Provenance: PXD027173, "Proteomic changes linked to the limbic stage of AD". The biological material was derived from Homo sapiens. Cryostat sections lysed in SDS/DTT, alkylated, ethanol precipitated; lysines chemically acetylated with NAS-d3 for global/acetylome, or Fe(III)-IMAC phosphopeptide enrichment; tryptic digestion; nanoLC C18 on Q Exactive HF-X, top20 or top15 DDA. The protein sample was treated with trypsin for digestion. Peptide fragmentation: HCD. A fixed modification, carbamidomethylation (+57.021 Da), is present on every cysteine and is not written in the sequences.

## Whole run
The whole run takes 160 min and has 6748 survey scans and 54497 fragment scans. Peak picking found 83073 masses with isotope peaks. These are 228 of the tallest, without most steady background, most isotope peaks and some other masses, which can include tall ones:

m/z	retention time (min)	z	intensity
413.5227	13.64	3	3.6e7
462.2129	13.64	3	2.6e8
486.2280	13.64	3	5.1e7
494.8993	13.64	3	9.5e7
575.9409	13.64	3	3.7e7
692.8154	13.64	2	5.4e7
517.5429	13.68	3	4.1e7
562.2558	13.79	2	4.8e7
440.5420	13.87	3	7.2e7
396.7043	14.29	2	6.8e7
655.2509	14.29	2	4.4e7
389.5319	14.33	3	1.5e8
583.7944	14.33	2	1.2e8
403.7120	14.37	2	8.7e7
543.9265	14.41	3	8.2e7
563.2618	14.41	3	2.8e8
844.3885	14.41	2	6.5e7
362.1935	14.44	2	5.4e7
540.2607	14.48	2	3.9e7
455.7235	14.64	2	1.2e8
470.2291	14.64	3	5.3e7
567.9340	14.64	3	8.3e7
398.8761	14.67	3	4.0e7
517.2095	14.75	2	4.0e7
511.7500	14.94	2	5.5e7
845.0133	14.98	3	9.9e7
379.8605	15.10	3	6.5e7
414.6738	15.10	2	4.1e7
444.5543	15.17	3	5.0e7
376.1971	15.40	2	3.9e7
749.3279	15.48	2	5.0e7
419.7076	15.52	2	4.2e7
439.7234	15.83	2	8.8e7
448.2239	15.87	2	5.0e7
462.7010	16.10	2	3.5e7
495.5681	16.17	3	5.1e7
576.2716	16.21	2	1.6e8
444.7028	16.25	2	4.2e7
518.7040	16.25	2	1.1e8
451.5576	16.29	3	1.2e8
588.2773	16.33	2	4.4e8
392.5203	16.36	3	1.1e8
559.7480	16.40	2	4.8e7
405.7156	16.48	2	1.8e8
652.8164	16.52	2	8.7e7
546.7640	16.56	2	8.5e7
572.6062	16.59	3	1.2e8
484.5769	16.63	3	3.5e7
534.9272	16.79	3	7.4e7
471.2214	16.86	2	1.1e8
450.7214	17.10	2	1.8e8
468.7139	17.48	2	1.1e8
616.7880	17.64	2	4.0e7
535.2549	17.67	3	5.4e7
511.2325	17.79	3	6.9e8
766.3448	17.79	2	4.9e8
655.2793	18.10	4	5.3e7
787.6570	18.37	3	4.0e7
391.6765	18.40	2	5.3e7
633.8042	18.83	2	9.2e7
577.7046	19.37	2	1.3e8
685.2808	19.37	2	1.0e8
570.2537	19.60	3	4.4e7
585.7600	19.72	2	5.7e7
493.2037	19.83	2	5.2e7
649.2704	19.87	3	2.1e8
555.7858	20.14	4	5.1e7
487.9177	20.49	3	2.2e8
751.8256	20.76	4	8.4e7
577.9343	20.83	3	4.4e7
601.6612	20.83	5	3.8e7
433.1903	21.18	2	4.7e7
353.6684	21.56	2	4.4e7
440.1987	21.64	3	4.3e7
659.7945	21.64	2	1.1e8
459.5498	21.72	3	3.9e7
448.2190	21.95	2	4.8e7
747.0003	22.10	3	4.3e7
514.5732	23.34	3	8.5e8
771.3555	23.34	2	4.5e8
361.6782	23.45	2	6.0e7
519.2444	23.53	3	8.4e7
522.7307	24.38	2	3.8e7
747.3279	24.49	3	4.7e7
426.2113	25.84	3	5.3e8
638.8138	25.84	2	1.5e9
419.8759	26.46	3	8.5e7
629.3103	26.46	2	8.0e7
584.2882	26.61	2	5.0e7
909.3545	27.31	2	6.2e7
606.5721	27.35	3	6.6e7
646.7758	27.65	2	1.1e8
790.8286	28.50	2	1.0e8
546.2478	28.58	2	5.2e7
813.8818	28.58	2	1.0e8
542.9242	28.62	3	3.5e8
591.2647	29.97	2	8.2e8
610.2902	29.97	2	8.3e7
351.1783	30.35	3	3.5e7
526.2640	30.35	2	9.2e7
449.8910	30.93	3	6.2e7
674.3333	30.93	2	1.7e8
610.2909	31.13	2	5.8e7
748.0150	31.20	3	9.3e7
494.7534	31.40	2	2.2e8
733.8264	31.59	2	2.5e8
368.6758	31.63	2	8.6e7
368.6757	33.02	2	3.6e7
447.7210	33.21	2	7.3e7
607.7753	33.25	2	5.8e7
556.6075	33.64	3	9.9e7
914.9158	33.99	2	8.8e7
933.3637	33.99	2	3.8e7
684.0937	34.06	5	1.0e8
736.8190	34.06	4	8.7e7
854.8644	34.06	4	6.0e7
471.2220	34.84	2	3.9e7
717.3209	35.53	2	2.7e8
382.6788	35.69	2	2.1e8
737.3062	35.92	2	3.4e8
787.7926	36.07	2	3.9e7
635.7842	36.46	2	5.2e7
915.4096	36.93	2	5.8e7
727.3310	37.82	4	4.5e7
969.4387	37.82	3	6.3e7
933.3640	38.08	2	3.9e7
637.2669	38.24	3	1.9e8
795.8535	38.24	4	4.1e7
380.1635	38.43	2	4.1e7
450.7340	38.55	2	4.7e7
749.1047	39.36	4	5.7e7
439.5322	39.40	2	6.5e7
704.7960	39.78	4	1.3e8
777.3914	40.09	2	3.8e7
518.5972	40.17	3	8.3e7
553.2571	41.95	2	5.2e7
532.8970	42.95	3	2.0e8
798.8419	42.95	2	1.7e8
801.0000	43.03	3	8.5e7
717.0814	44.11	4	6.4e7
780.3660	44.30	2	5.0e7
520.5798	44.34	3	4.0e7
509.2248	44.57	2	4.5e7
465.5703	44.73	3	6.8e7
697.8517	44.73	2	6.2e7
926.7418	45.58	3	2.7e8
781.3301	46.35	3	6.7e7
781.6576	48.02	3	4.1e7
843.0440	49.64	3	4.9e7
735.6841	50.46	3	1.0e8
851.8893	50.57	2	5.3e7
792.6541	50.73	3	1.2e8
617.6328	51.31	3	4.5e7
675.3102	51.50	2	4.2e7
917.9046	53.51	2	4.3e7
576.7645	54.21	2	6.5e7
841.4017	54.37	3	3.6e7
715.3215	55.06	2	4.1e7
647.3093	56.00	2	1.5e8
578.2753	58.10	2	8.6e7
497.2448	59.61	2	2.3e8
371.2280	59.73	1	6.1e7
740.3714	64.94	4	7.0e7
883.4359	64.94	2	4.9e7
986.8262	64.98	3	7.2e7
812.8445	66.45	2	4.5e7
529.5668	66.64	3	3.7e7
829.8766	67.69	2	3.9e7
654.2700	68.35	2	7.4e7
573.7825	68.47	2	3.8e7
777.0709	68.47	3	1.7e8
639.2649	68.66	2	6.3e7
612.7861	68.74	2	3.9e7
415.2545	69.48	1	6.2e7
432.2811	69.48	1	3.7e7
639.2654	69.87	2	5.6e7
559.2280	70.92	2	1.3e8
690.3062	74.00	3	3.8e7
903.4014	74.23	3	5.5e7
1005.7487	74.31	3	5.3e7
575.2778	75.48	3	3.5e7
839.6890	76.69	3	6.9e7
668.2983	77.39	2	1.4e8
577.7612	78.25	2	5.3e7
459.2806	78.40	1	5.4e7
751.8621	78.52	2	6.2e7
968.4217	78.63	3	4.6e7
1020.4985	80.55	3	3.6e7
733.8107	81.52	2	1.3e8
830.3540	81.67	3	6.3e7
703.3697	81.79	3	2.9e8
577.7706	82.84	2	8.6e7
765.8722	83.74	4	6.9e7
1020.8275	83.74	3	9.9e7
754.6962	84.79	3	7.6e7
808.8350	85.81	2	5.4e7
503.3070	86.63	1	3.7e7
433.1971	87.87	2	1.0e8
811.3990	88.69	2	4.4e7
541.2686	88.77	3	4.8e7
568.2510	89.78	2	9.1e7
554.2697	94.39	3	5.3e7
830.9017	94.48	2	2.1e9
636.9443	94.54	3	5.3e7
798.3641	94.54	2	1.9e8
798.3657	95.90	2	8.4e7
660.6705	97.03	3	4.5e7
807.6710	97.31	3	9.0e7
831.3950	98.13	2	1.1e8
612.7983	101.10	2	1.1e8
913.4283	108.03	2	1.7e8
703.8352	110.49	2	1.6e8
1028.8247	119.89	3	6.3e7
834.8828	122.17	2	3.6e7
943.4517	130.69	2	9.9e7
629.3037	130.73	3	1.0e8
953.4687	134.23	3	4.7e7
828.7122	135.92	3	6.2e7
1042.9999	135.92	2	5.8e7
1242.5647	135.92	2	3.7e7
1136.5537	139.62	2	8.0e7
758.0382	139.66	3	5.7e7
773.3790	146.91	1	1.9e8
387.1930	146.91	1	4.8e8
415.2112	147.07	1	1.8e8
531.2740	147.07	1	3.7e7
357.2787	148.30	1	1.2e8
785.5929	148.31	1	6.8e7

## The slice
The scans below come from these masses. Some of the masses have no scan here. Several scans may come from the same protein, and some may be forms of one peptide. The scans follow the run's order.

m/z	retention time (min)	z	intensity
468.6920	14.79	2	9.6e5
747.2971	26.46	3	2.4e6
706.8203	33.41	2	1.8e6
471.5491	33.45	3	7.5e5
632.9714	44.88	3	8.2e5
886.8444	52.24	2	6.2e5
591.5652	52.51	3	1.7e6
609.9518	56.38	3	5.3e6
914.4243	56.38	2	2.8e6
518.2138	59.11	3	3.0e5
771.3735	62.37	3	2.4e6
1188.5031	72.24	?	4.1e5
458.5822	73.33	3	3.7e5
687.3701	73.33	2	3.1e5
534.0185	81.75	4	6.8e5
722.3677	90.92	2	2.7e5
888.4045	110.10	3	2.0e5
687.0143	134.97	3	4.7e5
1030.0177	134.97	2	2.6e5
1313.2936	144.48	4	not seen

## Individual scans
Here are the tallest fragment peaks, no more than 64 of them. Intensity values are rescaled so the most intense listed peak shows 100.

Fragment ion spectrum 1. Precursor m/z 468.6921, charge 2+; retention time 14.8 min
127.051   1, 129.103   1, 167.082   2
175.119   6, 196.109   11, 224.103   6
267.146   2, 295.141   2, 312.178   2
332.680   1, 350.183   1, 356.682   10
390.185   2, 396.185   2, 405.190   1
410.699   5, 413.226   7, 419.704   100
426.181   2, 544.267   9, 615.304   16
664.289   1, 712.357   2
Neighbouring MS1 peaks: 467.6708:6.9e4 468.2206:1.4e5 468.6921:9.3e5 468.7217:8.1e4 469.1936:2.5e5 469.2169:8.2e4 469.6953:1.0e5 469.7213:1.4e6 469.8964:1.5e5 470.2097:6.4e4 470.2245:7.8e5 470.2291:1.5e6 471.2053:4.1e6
Suggested sequence: GS[+79.9663]PAMTHR
Posterior probability: 99%
Protein: Electrogenic sodium bicarbonate cotransporter 1 (SLC4A4, Q9Y6R1)
Peak annotations: [(419.704, "precursor-H3PO4^2+"), (615.304, "y5"), (356.682, "y6^2+"), (544.267, "y4"), (413.226, "y3"), (224.103, "b3-H3PO4"), (175.119, "y1"), (295.141, "b4-H3PO4"), (426.181, "b5-H3PO4"), (712.357, "y6"), (312.178, "y2"), (127.051, "b2-H3PO4"), (664.289, "b7-H3PO4")]

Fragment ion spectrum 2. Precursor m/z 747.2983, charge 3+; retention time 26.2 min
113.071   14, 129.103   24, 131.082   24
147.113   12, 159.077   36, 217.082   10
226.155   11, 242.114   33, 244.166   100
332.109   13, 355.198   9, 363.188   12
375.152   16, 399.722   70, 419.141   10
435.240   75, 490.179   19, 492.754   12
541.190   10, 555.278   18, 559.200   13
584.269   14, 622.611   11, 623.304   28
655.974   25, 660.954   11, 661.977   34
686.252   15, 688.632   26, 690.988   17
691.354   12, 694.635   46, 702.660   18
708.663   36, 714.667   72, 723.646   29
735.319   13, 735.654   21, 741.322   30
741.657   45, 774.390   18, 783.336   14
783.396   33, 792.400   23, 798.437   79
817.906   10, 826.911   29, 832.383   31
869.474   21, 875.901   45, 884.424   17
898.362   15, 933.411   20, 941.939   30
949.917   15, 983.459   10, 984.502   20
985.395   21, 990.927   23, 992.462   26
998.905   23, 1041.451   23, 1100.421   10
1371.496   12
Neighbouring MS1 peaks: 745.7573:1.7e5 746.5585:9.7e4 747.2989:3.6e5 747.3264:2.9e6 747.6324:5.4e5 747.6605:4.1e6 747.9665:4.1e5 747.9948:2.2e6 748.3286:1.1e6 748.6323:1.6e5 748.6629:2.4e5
Suggested sequence: KKGS[+79.9663]LDSDNDDSDCPYSEK
Posterior probability: 45%
Other contenders: KKGSLDS[+79.9663]DNDDSDCPYSEK (45%)
The site of the modification is ambiguous.
Protein: Electrogenic sodium bicarbonate cotransporter 1 (SLC4A4, Q9Y6R1)
Peak annotations (top candidate): [(623.304, "y5"), (129.103, "b2^2+"), (985.395, "y8"), (898.362, "y7"), (783.336, "y6"), (363.188, "y3"), (147.113, "y1"), (1100.421, "y9")]

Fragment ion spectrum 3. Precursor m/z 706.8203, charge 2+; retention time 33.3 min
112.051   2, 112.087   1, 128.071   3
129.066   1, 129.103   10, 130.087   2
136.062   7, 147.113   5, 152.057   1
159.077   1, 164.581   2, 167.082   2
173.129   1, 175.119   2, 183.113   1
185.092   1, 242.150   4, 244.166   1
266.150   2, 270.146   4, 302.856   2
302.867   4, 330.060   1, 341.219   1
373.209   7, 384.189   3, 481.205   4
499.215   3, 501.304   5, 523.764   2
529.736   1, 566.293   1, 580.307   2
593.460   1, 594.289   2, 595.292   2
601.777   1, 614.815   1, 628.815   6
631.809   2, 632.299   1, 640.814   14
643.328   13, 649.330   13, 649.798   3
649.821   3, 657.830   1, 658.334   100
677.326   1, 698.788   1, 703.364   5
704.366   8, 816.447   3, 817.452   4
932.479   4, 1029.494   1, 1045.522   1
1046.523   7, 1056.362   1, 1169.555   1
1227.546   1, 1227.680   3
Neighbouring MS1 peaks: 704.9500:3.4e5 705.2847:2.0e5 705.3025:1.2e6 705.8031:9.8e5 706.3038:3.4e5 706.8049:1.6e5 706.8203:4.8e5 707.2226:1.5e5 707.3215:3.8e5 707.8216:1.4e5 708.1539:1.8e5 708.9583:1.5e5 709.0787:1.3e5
Suggested sequence: S[+79.9663]SLNDISDKPEK
Posterior probability: 65%
Other contenders: SS[+79.9663]LNDISDKPEK (25%)
The site of the modification is ambiguous.
Protein: Electrogenic sodium bicarbonate cotransporter 1 (SLC4A4, Q9Y6R1)
Peak annotations (top candidate): [(129.103, "y1-H2O"), (373.209, "y3"), (147.113, "y1"), (703.364, "y6"), (501.304, "y4"), (270.146, "b3-H3PO4"), (499.215, "b5-H3PO4"), (816.447, "y7"), (384.189, "b4-H3PO4"), (130.087, "y1-NH3"), (657.830, "precursor-H3PO4^2+"), (1045.522, "y9")]

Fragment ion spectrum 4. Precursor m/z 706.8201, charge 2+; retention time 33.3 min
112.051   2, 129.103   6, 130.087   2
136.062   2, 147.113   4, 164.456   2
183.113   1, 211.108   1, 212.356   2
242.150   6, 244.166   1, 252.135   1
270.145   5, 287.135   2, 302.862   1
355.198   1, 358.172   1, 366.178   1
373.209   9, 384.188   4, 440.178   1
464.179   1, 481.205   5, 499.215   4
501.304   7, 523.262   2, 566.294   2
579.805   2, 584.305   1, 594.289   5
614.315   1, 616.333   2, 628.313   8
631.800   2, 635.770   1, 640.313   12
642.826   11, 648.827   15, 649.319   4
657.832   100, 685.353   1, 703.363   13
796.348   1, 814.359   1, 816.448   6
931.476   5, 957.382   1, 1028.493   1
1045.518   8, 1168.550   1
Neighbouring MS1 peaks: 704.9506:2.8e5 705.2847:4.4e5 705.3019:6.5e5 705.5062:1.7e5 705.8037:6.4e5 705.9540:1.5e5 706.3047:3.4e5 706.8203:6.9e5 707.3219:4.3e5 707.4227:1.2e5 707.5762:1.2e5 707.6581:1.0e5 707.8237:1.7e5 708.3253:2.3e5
Suggested sequence: SS[+79.9663]LNDISDKPEK
Posterior probability: 85%
Other contenders: S[+79.9663]SLNDISDKPEK (15%)
The site of the modification is ambiguous.
Protein: Electrogenic sodium bicarbonate cotransporter 1 (SLC4A4, Q9Y6R1)
Peak annotations (top candidate): [(657.832, "precursor-H3PO4^2+"), (703.363, "y6"), (373.209, "y3"), (1045.518, "y9"), (501.304, "y4"), (129.103, "y1-H2O"), (816.448, "y7"), (931.476, "y8"), (270.145, "b3-H3PO4"), (499.215, "b5-H3PO4"), (147.113, "y1"), (384.188, "b4-H3PO4"), (130.087, "y1-NH3"), (579.805, "y10^2+"), (616.333, "y5"), (523.262, "y9^2+"), (814.359, "b8-H3PO4"), (685.353, "y6-H2O"), (614.315, "y11-H3PO4^2+"), (1168.550, "b11-H3PO4"), (1028.493, "y9-NH3"), (355.198, "y3-H2O")]

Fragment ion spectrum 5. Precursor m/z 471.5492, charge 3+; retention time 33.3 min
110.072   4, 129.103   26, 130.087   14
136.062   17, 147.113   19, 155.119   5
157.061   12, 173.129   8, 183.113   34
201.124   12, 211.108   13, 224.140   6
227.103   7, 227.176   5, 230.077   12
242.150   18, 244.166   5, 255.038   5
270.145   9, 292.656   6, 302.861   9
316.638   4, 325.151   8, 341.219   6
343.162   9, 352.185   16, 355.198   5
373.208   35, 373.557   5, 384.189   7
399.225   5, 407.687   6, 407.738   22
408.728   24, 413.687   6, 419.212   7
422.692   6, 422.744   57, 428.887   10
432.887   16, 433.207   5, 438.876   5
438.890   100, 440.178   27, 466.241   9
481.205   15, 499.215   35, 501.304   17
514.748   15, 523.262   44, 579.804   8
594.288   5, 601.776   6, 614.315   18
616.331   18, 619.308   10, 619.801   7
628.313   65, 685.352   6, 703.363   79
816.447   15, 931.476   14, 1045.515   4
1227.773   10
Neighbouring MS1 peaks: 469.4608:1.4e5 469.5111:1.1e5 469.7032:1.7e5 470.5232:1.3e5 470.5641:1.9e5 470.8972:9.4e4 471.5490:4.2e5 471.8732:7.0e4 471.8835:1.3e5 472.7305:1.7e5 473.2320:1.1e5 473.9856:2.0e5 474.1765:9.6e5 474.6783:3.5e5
The same neutral mass as scan 4, in a different charge state and at about the same time. Recurring here: that scan's y4, y5, y6, y7, y8, y9, y9^2+ and y10^2+.
Suggested sequence: SS[+79.9663]LNDISDKPEK
Posterior probability: 80%
Other contenders: S[+79.9663]SLNDISDKPEK (20%)
The site of the modification is ambiguous.
Protein: Electrogenic sodium bicarbonate cotransporter 1 (SLC4A4, Q9Y6R1)
Peak annotations (top candidate): [(438.890, "precursor-H3PO4^3+"), (703.363, "y6"), (523.262, "y9^2+"), (373.208, "y3"), (499.215, "b5-H3PO4"), (183.113, "internal-IS-H2O"), (129.103, "y1-H2O"), (408.728, "y7^2+"), (147.113, "y1"), (616.331, "y5"), (614.315, "y11-H3PO4^2+"), (242.150, "y4-H2O^2+"), (501.304, "y4"), (352.185, "y6^2+"), (514.748, "y9-NH3^2+"), (816.447, "y7"), (130.087, "y1-NH3"), (931.476, "y8"), (201.124, "internal-IS"), (230.077, "internal-ND"), (157.061, "b2-H3PO4"), (270.145, "b3-H3PO4"), (466.241, "y8^2+"), (343.162, "internal-LND"), (173.129, "internal-IS-CO"), (579.804, "y10^2+"), (384.189, "b4-H3PO4"), (227.103, "internal-PE"), (685.352, "y6-H2O"), (355.198, "y3-H2O"), (255.038, "b2"), (1045.515, "y9")]

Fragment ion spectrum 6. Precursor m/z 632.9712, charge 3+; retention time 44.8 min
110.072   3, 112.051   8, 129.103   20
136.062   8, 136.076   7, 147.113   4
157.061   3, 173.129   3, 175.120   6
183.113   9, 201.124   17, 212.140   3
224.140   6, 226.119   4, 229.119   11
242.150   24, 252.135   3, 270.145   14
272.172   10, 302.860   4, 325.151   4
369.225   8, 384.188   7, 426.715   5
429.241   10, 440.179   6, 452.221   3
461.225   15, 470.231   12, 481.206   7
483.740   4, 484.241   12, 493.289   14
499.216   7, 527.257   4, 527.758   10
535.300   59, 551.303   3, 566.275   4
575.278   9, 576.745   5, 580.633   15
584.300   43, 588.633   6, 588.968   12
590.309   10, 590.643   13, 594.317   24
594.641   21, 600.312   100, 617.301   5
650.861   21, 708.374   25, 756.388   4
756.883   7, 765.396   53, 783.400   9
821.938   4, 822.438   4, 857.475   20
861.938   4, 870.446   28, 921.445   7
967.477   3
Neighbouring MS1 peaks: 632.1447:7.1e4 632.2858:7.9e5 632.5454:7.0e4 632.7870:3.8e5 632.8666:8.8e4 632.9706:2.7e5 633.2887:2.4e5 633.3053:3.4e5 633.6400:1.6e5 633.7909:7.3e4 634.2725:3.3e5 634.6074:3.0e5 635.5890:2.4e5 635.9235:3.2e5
Against scan 4, the neutral mass is about 484.27 Da heavier. Shared peaks include scan 4's y1. Moved by the same mass, divided by the ion's charge: that scan's y3 to 857.475 (y7 here), y9^2+ to 765.396 (y13^2+ here), y10^2+ to 821.938 (y14^2+ here).
Suggested sequence: S[+79.9663]SLNDISDKPEKDQLK
Posterior probability: 60%
Other contenders: SS[+79.9663]LNDISDKPEKDQLK (40%)
The site of the modification is ambiguous.
Protein: Electrogenic sodium bicarbonate cotransporter 1 (SLC4A4, Q9Y6R1)
Peak annotations (top candidate): [(600.312, "precursor-H3PO4^3+"), (765.396, "y13^2+"), (708.374, "y12^2+"), (594.317, "y10^2+"), (650.861, "y11^2+"), (129.103, "y1-H2O"), (857.475, "y7"), (493.289, "y8^2+"), (270.145, "b3-H3PO4"), (429.241, "y7^2+"), (384.188, "b4-H3PO4"), (756.883, "y13-NH3^2+"), (499.216, "b5-H3PO4"), (147.113, "y1"), (822.438, "y14^2+ isotope"), (756.388, "y13-H2O^2+"), (821.938, "y14^2+"), (157.061, "b2-H3PO4")]

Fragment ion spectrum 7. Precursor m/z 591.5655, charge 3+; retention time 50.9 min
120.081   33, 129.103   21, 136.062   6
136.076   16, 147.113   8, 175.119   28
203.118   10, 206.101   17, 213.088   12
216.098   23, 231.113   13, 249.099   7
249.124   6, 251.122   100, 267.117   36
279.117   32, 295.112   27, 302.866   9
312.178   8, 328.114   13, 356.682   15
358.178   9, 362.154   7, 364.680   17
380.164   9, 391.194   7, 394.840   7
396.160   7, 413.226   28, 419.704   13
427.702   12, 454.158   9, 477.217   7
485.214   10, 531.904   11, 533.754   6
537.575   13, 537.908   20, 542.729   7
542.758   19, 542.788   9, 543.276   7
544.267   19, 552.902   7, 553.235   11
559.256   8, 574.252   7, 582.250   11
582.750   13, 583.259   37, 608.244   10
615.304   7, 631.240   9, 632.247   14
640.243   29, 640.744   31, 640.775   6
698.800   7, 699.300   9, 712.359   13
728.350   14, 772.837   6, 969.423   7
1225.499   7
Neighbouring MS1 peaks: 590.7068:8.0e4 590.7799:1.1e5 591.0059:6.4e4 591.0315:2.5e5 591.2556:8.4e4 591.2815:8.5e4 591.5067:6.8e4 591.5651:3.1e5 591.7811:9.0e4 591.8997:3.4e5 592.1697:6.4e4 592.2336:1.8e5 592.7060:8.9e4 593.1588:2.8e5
Against scan 1, this peptide measures about 836.31 Da heavier. The peaks in common include that scan's y1, y2, y3, y4, y5, y6 and y6^2+.
Suggested sequence: M[+15.9949]FTNPDN[+0.9840]GS[+79.9663]PAMTHR
Posterior probability: 90%
Protein: Electrogenic sodium bicarbonate cotransporter 1 (SLC4A4, Q9Y6R1)
Peak annotations: [(583.259, "y11-H3PO4^2+"), (267.117, "a2"), (120.081, "imm. F"), (413.226, "y3"), (175.119, "y1"), (295.112, "b2"), (544.267, "y4"), (356.682, "y6^2+"), (632.247, "y11^2+"), (231.113, "b2-CH4SO"), (712.359, "y6"), (419.704, "y8-H3PO4^2+"), (328.114, "internal-PDN[+0.9840]"), (312.178, "y2"), (615.304, "y5"), (396.160, "b3"), (477.217, "y9-H3PO4^2+"), (391.194, "y7-H3PO4^2+")]

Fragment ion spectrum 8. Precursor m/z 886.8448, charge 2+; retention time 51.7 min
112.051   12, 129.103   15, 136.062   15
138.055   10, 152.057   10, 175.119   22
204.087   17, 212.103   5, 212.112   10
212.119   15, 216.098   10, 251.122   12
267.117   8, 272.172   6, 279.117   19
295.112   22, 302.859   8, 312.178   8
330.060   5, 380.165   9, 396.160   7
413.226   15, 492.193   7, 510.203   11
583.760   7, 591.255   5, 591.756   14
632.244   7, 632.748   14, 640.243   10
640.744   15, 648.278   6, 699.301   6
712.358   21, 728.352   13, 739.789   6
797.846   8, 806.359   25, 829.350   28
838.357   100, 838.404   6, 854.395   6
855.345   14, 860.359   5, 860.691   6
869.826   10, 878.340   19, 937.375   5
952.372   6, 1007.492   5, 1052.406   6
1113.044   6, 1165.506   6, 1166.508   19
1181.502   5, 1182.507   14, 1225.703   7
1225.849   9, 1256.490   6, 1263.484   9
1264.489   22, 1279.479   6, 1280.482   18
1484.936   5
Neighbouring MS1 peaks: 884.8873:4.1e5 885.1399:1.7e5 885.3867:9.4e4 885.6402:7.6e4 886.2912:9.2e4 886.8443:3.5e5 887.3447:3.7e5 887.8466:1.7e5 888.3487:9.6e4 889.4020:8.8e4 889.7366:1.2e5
The same neutral mass as scan 7, at another charge. A modification may sit on another residue here, which would move the fragments between the two sites. Shared peaks include scan 7's y1, y2 and y3.
Suggested sequence: MFTNPDN[+0.9840]GS[+79.9663]PAM[+15.9949]THR
Posterior probability: 75%
Protein: Electrogenic sodium bicarbonate cotransporter 1 (SLC4A4, Q9Y6R1), if the peptide is right
Peak annotations: [(175.119, "y1"), (279.117, "b2"), (878.340, "b8"), (413.226, "y3"), (728.352, "y6"), (251.122, "a2"), (640.243, "y11^2+"), (380.165, "b3"), (312.178, "y2"), (952.372, "y8"), (648.278, "y12-H3PO4^2+"), (1279.479, "y11"), (854.395, "y8-H3PO4"), (1181.502, "y11-H3PO4"), (591.255, "b5")]

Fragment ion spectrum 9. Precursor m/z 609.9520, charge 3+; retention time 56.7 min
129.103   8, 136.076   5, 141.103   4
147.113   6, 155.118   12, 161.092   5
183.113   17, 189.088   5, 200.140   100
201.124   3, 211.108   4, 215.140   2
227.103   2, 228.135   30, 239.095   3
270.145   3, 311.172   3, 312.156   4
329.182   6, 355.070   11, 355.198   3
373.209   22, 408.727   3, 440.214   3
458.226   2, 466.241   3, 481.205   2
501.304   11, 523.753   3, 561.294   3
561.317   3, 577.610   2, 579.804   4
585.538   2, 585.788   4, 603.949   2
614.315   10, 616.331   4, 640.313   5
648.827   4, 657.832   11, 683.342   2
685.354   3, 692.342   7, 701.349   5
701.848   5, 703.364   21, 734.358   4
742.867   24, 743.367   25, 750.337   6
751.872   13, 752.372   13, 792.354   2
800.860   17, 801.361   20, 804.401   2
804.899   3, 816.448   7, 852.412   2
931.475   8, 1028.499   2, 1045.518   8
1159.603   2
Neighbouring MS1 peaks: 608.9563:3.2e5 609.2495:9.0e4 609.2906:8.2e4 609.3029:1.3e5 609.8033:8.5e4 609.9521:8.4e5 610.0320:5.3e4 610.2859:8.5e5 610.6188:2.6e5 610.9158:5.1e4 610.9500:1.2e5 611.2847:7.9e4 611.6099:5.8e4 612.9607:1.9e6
Compared with scan 4, the neutral mass is about 415.21 Da heavier. The peaks in common include that scan's y3, y4, y5, y6, y7, y8, y9 and y10^2+.
Suggested sequence: NLTSSS[+79.9663]LNDISDKPEK
Posterior probability: 85%
Other contenders: NLTSS[+79.9663]SLNDISDKPEK (15%)
The site of the modification is ambiguous.
Protein: Electrogenic sodium bicarbonate cotransporter 1 (SLC4A4, Q9Y6R1)
Peak annotations (top candidate): [(200.140, "a2"), (228.135, "b2"), (373.209, "y3"), (703.364, "y6"), (801.361, "y14^2+ isotope"), (800.860, "y14^2+"), (183.113, "internal-IS-H2O"), (752.372, "y14-H3PO4^2+ isotope"), (751.872, "y14-H3PO4^2+"), (501.304, "y4"), (657.832, "y12-H3PO4^2+"), (614.315, "y11-H3PO4^2+"), (1045.518, "y9"), (129.103, "y1-H2O"), (931.475, "y8"), (816.448, "y7"), (147.113, "y1"), (750.337, "y13^2+"), (329.182, "b3"), (161.092, "internal-TS-CO"), (189.088, "internal-TS"), (701.848, "y13-H3PO4^2+ isotope"), (701.349, "y13-H3PO4^2+"), (312.156, "b3-NH3"), (211.108, "b2-NH3"), (579.804, "y10^2+"), (616.331, "y5"), (201.124, "internal-IS"), (408.727, "y7^2+"), (685.354, "b7-H3PO4"), (311.172, "b3-H2O"), (466.241, "y8^2+"), (355.198, "y3-H2O"), (792.354, "y14-NH3^2+"), (227.103, "internal-PE"), (603.949, "precursor-H2O^3+"), (1028.499, "y9-NH3"), (215.140, "internal-LT")]

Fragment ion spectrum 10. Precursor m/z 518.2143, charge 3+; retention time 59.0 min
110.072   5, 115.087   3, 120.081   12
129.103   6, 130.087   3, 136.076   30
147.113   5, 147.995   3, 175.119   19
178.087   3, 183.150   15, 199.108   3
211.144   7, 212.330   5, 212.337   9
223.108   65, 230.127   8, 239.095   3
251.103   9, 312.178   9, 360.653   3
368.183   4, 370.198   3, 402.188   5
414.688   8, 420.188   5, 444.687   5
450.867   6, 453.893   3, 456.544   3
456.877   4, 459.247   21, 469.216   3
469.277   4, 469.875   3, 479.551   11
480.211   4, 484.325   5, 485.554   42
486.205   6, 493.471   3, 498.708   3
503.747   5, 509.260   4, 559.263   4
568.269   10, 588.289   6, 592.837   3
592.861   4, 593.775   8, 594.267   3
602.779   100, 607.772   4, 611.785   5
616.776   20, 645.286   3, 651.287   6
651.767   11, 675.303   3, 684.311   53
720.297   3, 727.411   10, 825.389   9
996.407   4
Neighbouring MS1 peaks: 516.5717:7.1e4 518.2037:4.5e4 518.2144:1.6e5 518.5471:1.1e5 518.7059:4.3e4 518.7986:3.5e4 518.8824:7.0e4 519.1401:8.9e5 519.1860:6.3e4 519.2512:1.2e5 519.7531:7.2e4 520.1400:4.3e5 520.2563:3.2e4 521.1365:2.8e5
Suggested sequence: SYS[+79.9663]ERDFEFHR
Posterior probability: 99%
Protein: Anion exchange protein 3 (SLC4A3, P48751)
Peak annotations: [(602.779, "y9-H3PO4^2+"), (223.108, "a2"), (684.311, "y10-H3PO4^2+"), (485.554, "precursor-H3PO4^3+"), (136.076, "imm. Y"), (459.247, "y3"), (175.119, "y1"), (120.081, "imm. F"), (651.767, "y9^2+"), (568.269, "y8^2+"), (251.103, "b2"), (312.178, "y2"), (230.127, "y3^2+"), (588.289, "y4"), (110.072, "imm. H"), (503.747, "y7^2+"), (559.263, "y8-H2O^2+"), (368.183, "y5^2+"), (996.407, "b8-H3PO4"), (720.297, "b6-H3PO4"), (360.653, "b6-H3PO4^2+"), (498.708, "b8-H3PO4^2+")]

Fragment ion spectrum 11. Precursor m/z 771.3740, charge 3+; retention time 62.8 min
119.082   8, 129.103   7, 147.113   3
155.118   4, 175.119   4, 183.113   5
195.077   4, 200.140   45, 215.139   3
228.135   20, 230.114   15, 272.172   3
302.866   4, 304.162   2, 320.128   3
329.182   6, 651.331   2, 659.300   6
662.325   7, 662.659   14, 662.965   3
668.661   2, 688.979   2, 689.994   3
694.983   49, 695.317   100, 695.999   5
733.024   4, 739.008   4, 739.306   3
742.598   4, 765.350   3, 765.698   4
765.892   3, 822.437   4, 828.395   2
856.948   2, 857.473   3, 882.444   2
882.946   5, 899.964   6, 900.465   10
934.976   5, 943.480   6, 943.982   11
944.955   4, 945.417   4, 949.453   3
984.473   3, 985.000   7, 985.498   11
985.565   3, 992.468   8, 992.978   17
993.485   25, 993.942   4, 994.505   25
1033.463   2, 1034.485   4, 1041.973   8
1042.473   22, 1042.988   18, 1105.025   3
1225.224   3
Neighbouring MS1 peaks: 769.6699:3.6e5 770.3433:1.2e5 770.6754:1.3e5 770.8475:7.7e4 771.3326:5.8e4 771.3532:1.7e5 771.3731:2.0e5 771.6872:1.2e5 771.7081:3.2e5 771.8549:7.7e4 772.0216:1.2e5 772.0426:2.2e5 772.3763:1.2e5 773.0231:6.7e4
Suggested sequence: NLTSSSLNDIS[+79.9663]DKPEKDQLK
Posterior probability: 50%
Other contenders: NLTSSS[+79.9663]LNDISDKPEKDQLK (20%); NLTSS[+79.9663]SLNDISDKPEKDQLK (20%)
The site of the modification is ambiguous.
Protein: Electrogenic sodium bicarbonate cotransporter 1 (SLC4A4, Q9Y6R1)
Peak annotations (top candidate): [(200.140, "a2"), (993.485, "y17^2+ 2nd isotope"), (228.135, "b2"), (1042.988, "y18^2+"), (992.978, "y17^2+ isotope"), (943.982, "y17-H3PO4^2+ isotope"), (900.465, "y16-H3PO4^2+ isotope"), (992.468, "y17^2+"), (129.103, "y1-H2O"), (899.964, "y16-H3PO4^2+"), (943.480, "y17-H3PO4^2+"), (329.182, "b3"), (1034.485, "y18-NH3^2+"), (765.698, "precursor-NH3^3+"), (857.473, "y7"), (985.565, "y8"), (147.113, "y1")]

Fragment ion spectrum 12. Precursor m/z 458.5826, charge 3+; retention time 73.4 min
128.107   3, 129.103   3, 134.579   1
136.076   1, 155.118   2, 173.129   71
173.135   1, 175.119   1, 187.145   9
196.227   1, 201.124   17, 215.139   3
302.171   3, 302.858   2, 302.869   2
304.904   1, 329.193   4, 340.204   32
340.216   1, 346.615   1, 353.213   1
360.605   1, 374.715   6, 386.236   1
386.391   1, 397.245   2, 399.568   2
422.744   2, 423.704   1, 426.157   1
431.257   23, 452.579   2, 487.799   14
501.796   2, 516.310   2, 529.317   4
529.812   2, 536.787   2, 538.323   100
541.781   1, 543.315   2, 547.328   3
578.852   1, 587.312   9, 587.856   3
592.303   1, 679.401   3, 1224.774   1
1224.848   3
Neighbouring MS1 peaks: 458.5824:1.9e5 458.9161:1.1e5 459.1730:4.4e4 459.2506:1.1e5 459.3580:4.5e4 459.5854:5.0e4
Suggested sequence: TVTLLS[+79.9663]PPRPGR
Posterior probability: 99%
Protein: Protocadherin-8 (PCDH8, O95206)
Peak annotations: [(538.323, "y10-H3PO4^2+"), (173.129, "a2"), (340.204, "y6^2+"), (431.257, "y8-H3PO4^2+"), (201.124, "b2"), (487.799, "y9-H3PO4^2+"), (187.145, "internal-TL-CO"), (587.312, "y10^2+"), (374.715, "y7-H3PO4^2+"), (329.193, "y3"), (215.139, "internal-TL"), (679.401, "y6"), (302.171, "b3"), (587.856, "y11-H3PO4^2+"), (397.245, "b4-H2O"), (452.579, "precursor-H2O^3+"), (536.787, "y9^2+"), (175.119, "y1"), (423.704, "y7^2+")]

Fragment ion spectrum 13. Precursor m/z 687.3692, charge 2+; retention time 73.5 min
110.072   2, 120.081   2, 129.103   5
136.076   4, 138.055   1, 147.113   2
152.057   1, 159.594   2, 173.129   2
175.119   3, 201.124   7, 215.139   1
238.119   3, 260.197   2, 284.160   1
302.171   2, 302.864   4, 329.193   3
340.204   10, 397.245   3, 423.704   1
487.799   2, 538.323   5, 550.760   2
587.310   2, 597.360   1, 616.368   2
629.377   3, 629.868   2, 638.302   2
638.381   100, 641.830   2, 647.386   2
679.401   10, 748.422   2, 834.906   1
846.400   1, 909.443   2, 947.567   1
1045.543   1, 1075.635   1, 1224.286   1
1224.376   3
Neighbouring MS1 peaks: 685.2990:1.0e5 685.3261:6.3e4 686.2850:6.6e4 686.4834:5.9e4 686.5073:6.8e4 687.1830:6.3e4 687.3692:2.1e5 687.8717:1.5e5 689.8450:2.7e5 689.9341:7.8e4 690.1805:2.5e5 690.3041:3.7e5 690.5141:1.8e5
Same neutral mass as scan 12, in a different charge state and at about the same time. The peaks in common include scan 12's b2, b3, y1, y3, y6, y6^2+, y7^2+ and y10^2+.
Suggested sequence: TVTLLS[+79.9663]PPRPGR
Posterior probability: 99%
Protein: Protocadherin-8 (PCDH8, O95206)
Peak annotations: [(638.381, "precursor-H3PO4^2+"), (340.204, "y6^2+"), (679.401, "y6"), (201.124, "b2"), (538.323, "y10-H3PO4^2+"), (397.245, "b4-H2O"), (329.193, "y3"), (175.119, "y1"), (173.129, "a2"), (487.799, "y9-H3PO4^2+"), (302.171, "b3"), (587.310, "y10^2+"), (748.422, "y7-H3PO4"), (284.160, "b3-H2O"), (597.360, "b6-H3PO4"), (1045.543, "b9"), (1075.635, "y10-H3PO4"), (423.704, "y7^2+"), (846.400, "y7"), (215.139, "internal-TL"), (947.567, "b9-H3PO4")]

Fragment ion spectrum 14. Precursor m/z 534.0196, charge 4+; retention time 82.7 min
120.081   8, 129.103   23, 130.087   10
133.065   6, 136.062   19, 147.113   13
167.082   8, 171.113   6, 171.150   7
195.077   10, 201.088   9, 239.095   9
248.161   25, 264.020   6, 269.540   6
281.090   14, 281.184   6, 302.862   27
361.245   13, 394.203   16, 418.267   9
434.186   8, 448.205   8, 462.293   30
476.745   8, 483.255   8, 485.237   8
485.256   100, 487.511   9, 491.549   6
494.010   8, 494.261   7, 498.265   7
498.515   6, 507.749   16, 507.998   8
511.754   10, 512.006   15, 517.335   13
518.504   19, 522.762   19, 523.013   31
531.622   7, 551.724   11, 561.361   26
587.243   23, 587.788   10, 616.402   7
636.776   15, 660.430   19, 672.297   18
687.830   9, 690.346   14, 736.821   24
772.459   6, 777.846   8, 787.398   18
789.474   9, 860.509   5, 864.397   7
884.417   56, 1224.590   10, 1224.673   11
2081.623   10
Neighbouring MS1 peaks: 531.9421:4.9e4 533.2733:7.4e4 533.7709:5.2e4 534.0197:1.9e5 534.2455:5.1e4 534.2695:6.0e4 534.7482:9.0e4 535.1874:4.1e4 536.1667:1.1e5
Suggested sequence: no confident match

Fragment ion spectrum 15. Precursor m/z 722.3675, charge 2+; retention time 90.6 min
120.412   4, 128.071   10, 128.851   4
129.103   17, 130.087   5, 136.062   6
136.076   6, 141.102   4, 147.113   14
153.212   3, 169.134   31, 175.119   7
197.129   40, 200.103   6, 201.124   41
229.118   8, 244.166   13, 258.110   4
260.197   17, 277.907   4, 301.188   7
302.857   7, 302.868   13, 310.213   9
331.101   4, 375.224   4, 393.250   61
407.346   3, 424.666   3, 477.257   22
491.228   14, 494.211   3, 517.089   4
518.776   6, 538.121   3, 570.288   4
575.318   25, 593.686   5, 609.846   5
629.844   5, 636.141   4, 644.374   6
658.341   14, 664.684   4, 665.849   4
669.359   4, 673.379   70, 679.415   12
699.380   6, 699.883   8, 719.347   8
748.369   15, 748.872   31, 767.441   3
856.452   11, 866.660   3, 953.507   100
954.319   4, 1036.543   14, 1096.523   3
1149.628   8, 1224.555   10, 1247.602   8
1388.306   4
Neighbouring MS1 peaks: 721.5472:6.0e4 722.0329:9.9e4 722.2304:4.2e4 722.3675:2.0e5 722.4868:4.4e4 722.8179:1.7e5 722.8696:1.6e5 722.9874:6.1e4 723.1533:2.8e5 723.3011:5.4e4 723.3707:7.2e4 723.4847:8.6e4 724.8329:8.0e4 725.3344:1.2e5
Suggested sequence: PVLT[+79.9663]PPDQEVIR
Posterior probability: 99%
Protein: Isoform Beta-II of Protein kinase C beta type (PRKCB, P05771-2)
Peak annotations: [(953.507, "y8"), (673.379, "precursor-H3PO4^2+"), (393.250, "b4-H3PO4"), (201.124, "internal-EV-CO"), (197.129, "b2"), (169.134, "a2"), (575.318, "y10-H3PO4^2+"), (477.257, "y8^2+"), (491.228, "b4"), (1036.543, "y9-H3PO4"), (856.452, "y7"), (310.213, "b3"), (1247.602, "y10"), (229.118, "internal-EV"), (1149.628, "y10-H3PO4"), (175.119, "y1"), (644.374, "y5"), (518.776, "y9-H3PO4^2+"), (258.110, "internal-QE")]

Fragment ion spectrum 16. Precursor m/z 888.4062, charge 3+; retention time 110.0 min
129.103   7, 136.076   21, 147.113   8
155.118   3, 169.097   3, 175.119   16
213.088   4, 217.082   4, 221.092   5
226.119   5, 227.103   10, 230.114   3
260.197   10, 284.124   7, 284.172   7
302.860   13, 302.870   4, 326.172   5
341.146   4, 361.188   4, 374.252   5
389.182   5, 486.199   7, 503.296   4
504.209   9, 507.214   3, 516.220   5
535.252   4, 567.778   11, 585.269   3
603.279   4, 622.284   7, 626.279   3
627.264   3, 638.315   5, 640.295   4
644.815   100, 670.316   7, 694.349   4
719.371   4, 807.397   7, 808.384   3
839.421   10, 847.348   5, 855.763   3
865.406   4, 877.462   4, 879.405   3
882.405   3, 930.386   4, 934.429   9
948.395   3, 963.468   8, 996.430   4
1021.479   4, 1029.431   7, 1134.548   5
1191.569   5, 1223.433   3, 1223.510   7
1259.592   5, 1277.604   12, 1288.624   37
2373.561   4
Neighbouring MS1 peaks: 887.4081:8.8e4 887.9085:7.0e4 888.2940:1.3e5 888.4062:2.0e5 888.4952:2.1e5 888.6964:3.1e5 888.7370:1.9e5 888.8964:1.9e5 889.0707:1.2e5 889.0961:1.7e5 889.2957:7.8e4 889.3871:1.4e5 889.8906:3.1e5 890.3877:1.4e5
Suggested sequence: SLPDSAS[+79.9663]PAGSPEVPGPCSSSAGLDLK
Posterior probability: 50%
Other contenders: S[+79.9663]LPDSASPAGSPEVPGPCSSSAGLDLK (25%); SLPDS[+79.9663]ASPAGSPEVPGPCSSSAGLDLK (15%)
The site of the modification is ambiguous.
Protein: Ubiquitin carboxyl-terminal hydrolase MINDY-2 (MINDY2, Q8NBR6)
Peak annotations (top candidate): [(644.815, "y13^2+"), (1288.624, "y13"), (1277.604, "b14-H3PO4"), (567.778, "y11^2+"), (227.103, "internal-PE"), (260.197, "y2"), (963.468, "y20^2+"), (147.113, "y1"), (129.103, "y1-H2O"), (807.397, "y16^2+"), (1191.569, "y12"), (1134.548, "y11"), (326.172, "internal-LPD"), (226.119, "internal-PAG"), (640.295, "b7-H3PO4"), (865.406, "b10-H3PO4"), (694.349, "y14^2+"), (877.462, "y9"), (213.088, "internal-PD"), (808.384, "b9-H3PO4"), (169.097, "internal-PA"), (882.405, "precursor-H2O^3+")]

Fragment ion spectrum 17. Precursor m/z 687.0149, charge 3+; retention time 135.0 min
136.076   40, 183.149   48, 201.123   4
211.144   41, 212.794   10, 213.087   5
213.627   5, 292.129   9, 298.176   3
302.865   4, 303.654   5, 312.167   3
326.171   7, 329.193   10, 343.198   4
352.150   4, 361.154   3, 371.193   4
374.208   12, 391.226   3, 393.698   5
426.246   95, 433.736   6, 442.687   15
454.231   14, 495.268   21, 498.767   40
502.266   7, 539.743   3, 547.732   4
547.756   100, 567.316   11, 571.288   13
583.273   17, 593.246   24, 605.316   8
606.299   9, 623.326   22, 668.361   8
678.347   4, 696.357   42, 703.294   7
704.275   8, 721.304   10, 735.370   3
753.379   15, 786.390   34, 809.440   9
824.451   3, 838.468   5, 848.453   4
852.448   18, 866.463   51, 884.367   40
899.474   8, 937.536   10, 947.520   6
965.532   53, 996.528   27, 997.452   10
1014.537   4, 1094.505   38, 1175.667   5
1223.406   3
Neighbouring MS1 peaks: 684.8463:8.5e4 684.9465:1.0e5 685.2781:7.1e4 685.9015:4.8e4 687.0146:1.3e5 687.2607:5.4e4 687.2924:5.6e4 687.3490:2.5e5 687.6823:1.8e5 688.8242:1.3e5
Suggested sequence: LPDLQEIGVPLYQS[+79.9663]PPGR
Posterior probability: 98%
Protein: Protocadherin-8 (PCDH8, O95206)
Peak annotations: [(547.756, "y9^2+"), (426.246, "y4"), (965.532, "b9"), (866.463, "b8"), (183.149, "a2"), (696.357, "b6"), (211.144, "b2"), (884.367, "y7"), (136.076, "imm. Y"), (498.767, "y9-H3PO4^2+"), (1094.505, "y9"), (786.390, "y7-H3PO4"), (996.528, "y9-H3PO4"), (593.246, "y5"), (623.326, "y6-H3PO4"), (495.268, "y5-H3PO4"), (583.273, "internal-PDLQE"), (442.687, "y7^2+"), (454.231, "internal-PDLQ"), (374.208, "internal-PLY"), (567.316, "b5"), (721.304, "y6"), (997.452, "y8"), (329.193, "y3"), (937.536, "a9"), (292.129, "internal-YQ"), (809.440, "b7"), (704.275, "y6-NH3"), (899.474, "y8-H3PO4"), (668.361, "a6"), (326.171, "b3"), (703.294, "y6-H2O"), (502.266, "internal-PLYQ"), (947.520, "b9-H2O"), (1175.667, "b11"), (838.468, "a8"), (393.698, "y7-H3PO4^2+"), (213.087, "internal-PD"), (213.627, "y4^2+"), (371.193, "internal-LQE"), (352.150, "y6-H2O^2+"), (848.453, "b8-H2O"), (678.347, "b6-H2O"), (361.154, "y6^2+"), (312.167, "y3-NH3"), (298.176, "a3")]

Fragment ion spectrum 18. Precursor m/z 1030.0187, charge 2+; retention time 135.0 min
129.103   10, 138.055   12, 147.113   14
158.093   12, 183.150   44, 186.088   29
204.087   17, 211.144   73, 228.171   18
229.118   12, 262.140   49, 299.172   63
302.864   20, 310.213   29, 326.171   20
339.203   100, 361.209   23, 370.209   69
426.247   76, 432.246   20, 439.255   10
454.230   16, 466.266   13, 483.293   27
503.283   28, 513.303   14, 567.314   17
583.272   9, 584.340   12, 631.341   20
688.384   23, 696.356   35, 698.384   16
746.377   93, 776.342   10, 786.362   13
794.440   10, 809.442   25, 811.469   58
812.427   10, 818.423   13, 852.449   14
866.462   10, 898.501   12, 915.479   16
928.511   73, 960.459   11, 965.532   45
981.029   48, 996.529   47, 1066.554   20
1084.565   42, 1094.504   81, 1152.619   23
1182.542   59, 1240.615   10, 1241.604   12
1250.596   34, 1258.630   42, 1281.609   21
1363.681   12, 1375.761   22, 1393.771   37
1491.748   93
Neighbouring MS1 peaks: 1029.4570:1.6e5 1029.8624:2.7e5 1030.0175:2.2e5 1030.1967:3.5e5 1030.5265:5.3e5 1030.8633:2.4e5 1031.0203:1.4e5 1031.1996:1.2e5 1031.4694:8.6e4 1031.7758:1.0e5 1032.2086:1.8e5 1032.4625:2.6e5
The same neutral mass as scan 17, in a different charge state and at about the same time. The peaks in common include scan 17's b3, b5, b6, b7, b8, b9, y4 and y9.
Suggested sequence: LPDLQEIGVPLYQS[+79.9663]PPGR
Posterior probability: 99%
Protein: Protocadherin-8 (PCDH8, O95206)
Peak annotations: [(1094.504, "y9"), (426.247, "y4"), (211.144, "b2"), (981.029, "precursor-H3PO4^2+"), (996.529, "y9-H3PO4"), (965.532, "b9"), (183.150, "a2"), (696.356, "b6"), (1250.596, "y11"), (310.213, "internal-VPL"), (809.442, "b7"), (1152.619, "y11-H3PO4"), (326.171, "b3"), (567.314, "b5"), (454.230, "internal-PDLQ"), (1363.681, "y12"), (158.093, "y1-NH3"), (866.462, "b8"), (439.255, "b4"), (583.272, "internal-PDLQE")]

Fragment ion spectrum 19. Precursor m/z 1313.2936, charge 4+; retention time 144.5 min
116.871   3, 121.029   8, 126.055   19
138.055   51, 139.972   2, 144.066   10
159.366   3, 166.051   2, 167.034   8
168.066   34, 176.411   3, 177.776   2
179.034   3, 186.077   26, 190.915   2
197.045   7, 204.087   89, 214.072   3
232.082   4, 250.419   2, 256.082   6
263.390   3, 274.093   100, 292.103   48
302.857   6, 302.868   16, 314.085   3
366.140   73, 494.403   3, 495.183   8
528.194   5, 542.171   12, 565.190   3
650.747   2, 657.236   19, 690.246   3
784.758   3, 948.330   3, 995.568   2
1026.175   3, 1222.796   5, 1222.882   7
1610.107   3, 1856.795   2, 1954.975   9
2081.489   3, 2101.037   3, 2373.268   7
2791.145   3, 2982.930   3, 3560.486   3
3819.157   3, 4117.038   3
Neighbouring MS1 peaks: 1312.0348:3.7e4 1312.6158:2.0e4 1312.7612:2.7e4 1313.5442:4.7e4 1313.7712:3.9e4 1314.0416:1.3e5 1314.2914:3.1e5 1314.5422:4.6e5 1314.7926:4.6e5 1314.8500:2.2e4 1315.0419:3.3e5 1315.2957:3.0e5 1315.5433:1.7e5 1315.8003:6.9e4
Suggested sequence: unassigned

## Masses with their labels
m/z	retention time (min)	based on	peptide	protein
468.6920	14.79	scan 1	GS[+79.9663]PAMTHR	SLC4A4
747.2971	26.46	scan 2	KKGS[+79.9663]LDSDNDDSDCPYSEK (site uncertain)	SLC4A4
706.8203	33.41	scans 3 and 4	SS[+79.9663]LNDISDKPEK (site uncertain)	SLC4A4
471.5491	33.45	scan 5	SS[+79.9663]LNDISDKPEK (site uncertain)	SLC4A4
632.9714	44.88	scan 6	S[+79.9663]SLNDISDKPEKDQLK (site uncertain)	SLC4A4
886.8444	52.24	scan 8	MFTNPDN[+0.9840]GS[+79.9663]PAM[+15.9949]THR (uncertain)	SLC4A4, if the peptide is right
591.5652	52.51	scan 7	M[+15.9949]FTNPDN[+0.9840]GS[+79.9663]PAMTHR	SLC4A4
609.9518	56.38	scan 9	NLTSSS[+79.9663]LNDISDKPEK (site uncertain)	SLC4A4
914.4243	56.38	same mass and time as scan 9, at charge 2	NLTSSS[+79.9663]LNDISDKPEK (site uncertain)	SLC4A4
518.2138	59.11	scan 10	SYS[+79.9663]ERDFEFHR	SLC4A3
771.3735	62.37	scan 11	NLTSSSLNDIS[+79.9663]DKPEKDQLK (site uncertain)	SLC4A4
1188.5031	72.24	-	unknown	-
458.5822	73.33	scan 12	TVTLLS[+79.9663]PPRPGR	PCDH8
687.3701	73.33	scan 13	TVTLLS[+79.9663]PPRPGR	PCDH8
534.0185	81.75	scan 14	unknown	-
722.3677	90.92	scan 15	PVLT[+79.9663]PPDQEVIR	PRKCB
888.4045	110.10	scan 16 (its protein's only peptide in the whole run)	SLPDSAS[+79.9663]PAGSPEVPGPCSSSAGLDLK (site uncertain)	MINDY2 (rests on one peptide)
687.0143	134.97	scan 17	LPDLQEIGVPLYQS[+79.9663]PPGR	PCDH8
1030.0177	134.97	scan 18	LPDLQEIGVPLYQS[+79.9663]PPGR	PCDH8
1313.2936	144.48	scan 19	unknown	-

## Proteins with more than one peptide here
- Scans 1, 2, 3, 4, 5, 6, 7, 9 and 11: 7 peptides of Electrogenic sodium bicarbonate cotransporter 1 (SLC4A4, Q9Y6R1). These scans cover residues 237-271 and 1023-1041 of its 1079 residues. Scan 8 may belong here too.
- Scans 12, 13, 17 and 18: 2 peptides of Protocadherin-8 (PCDH8, O95206). These scans cover residues 1029-1058 of its 1070 residues.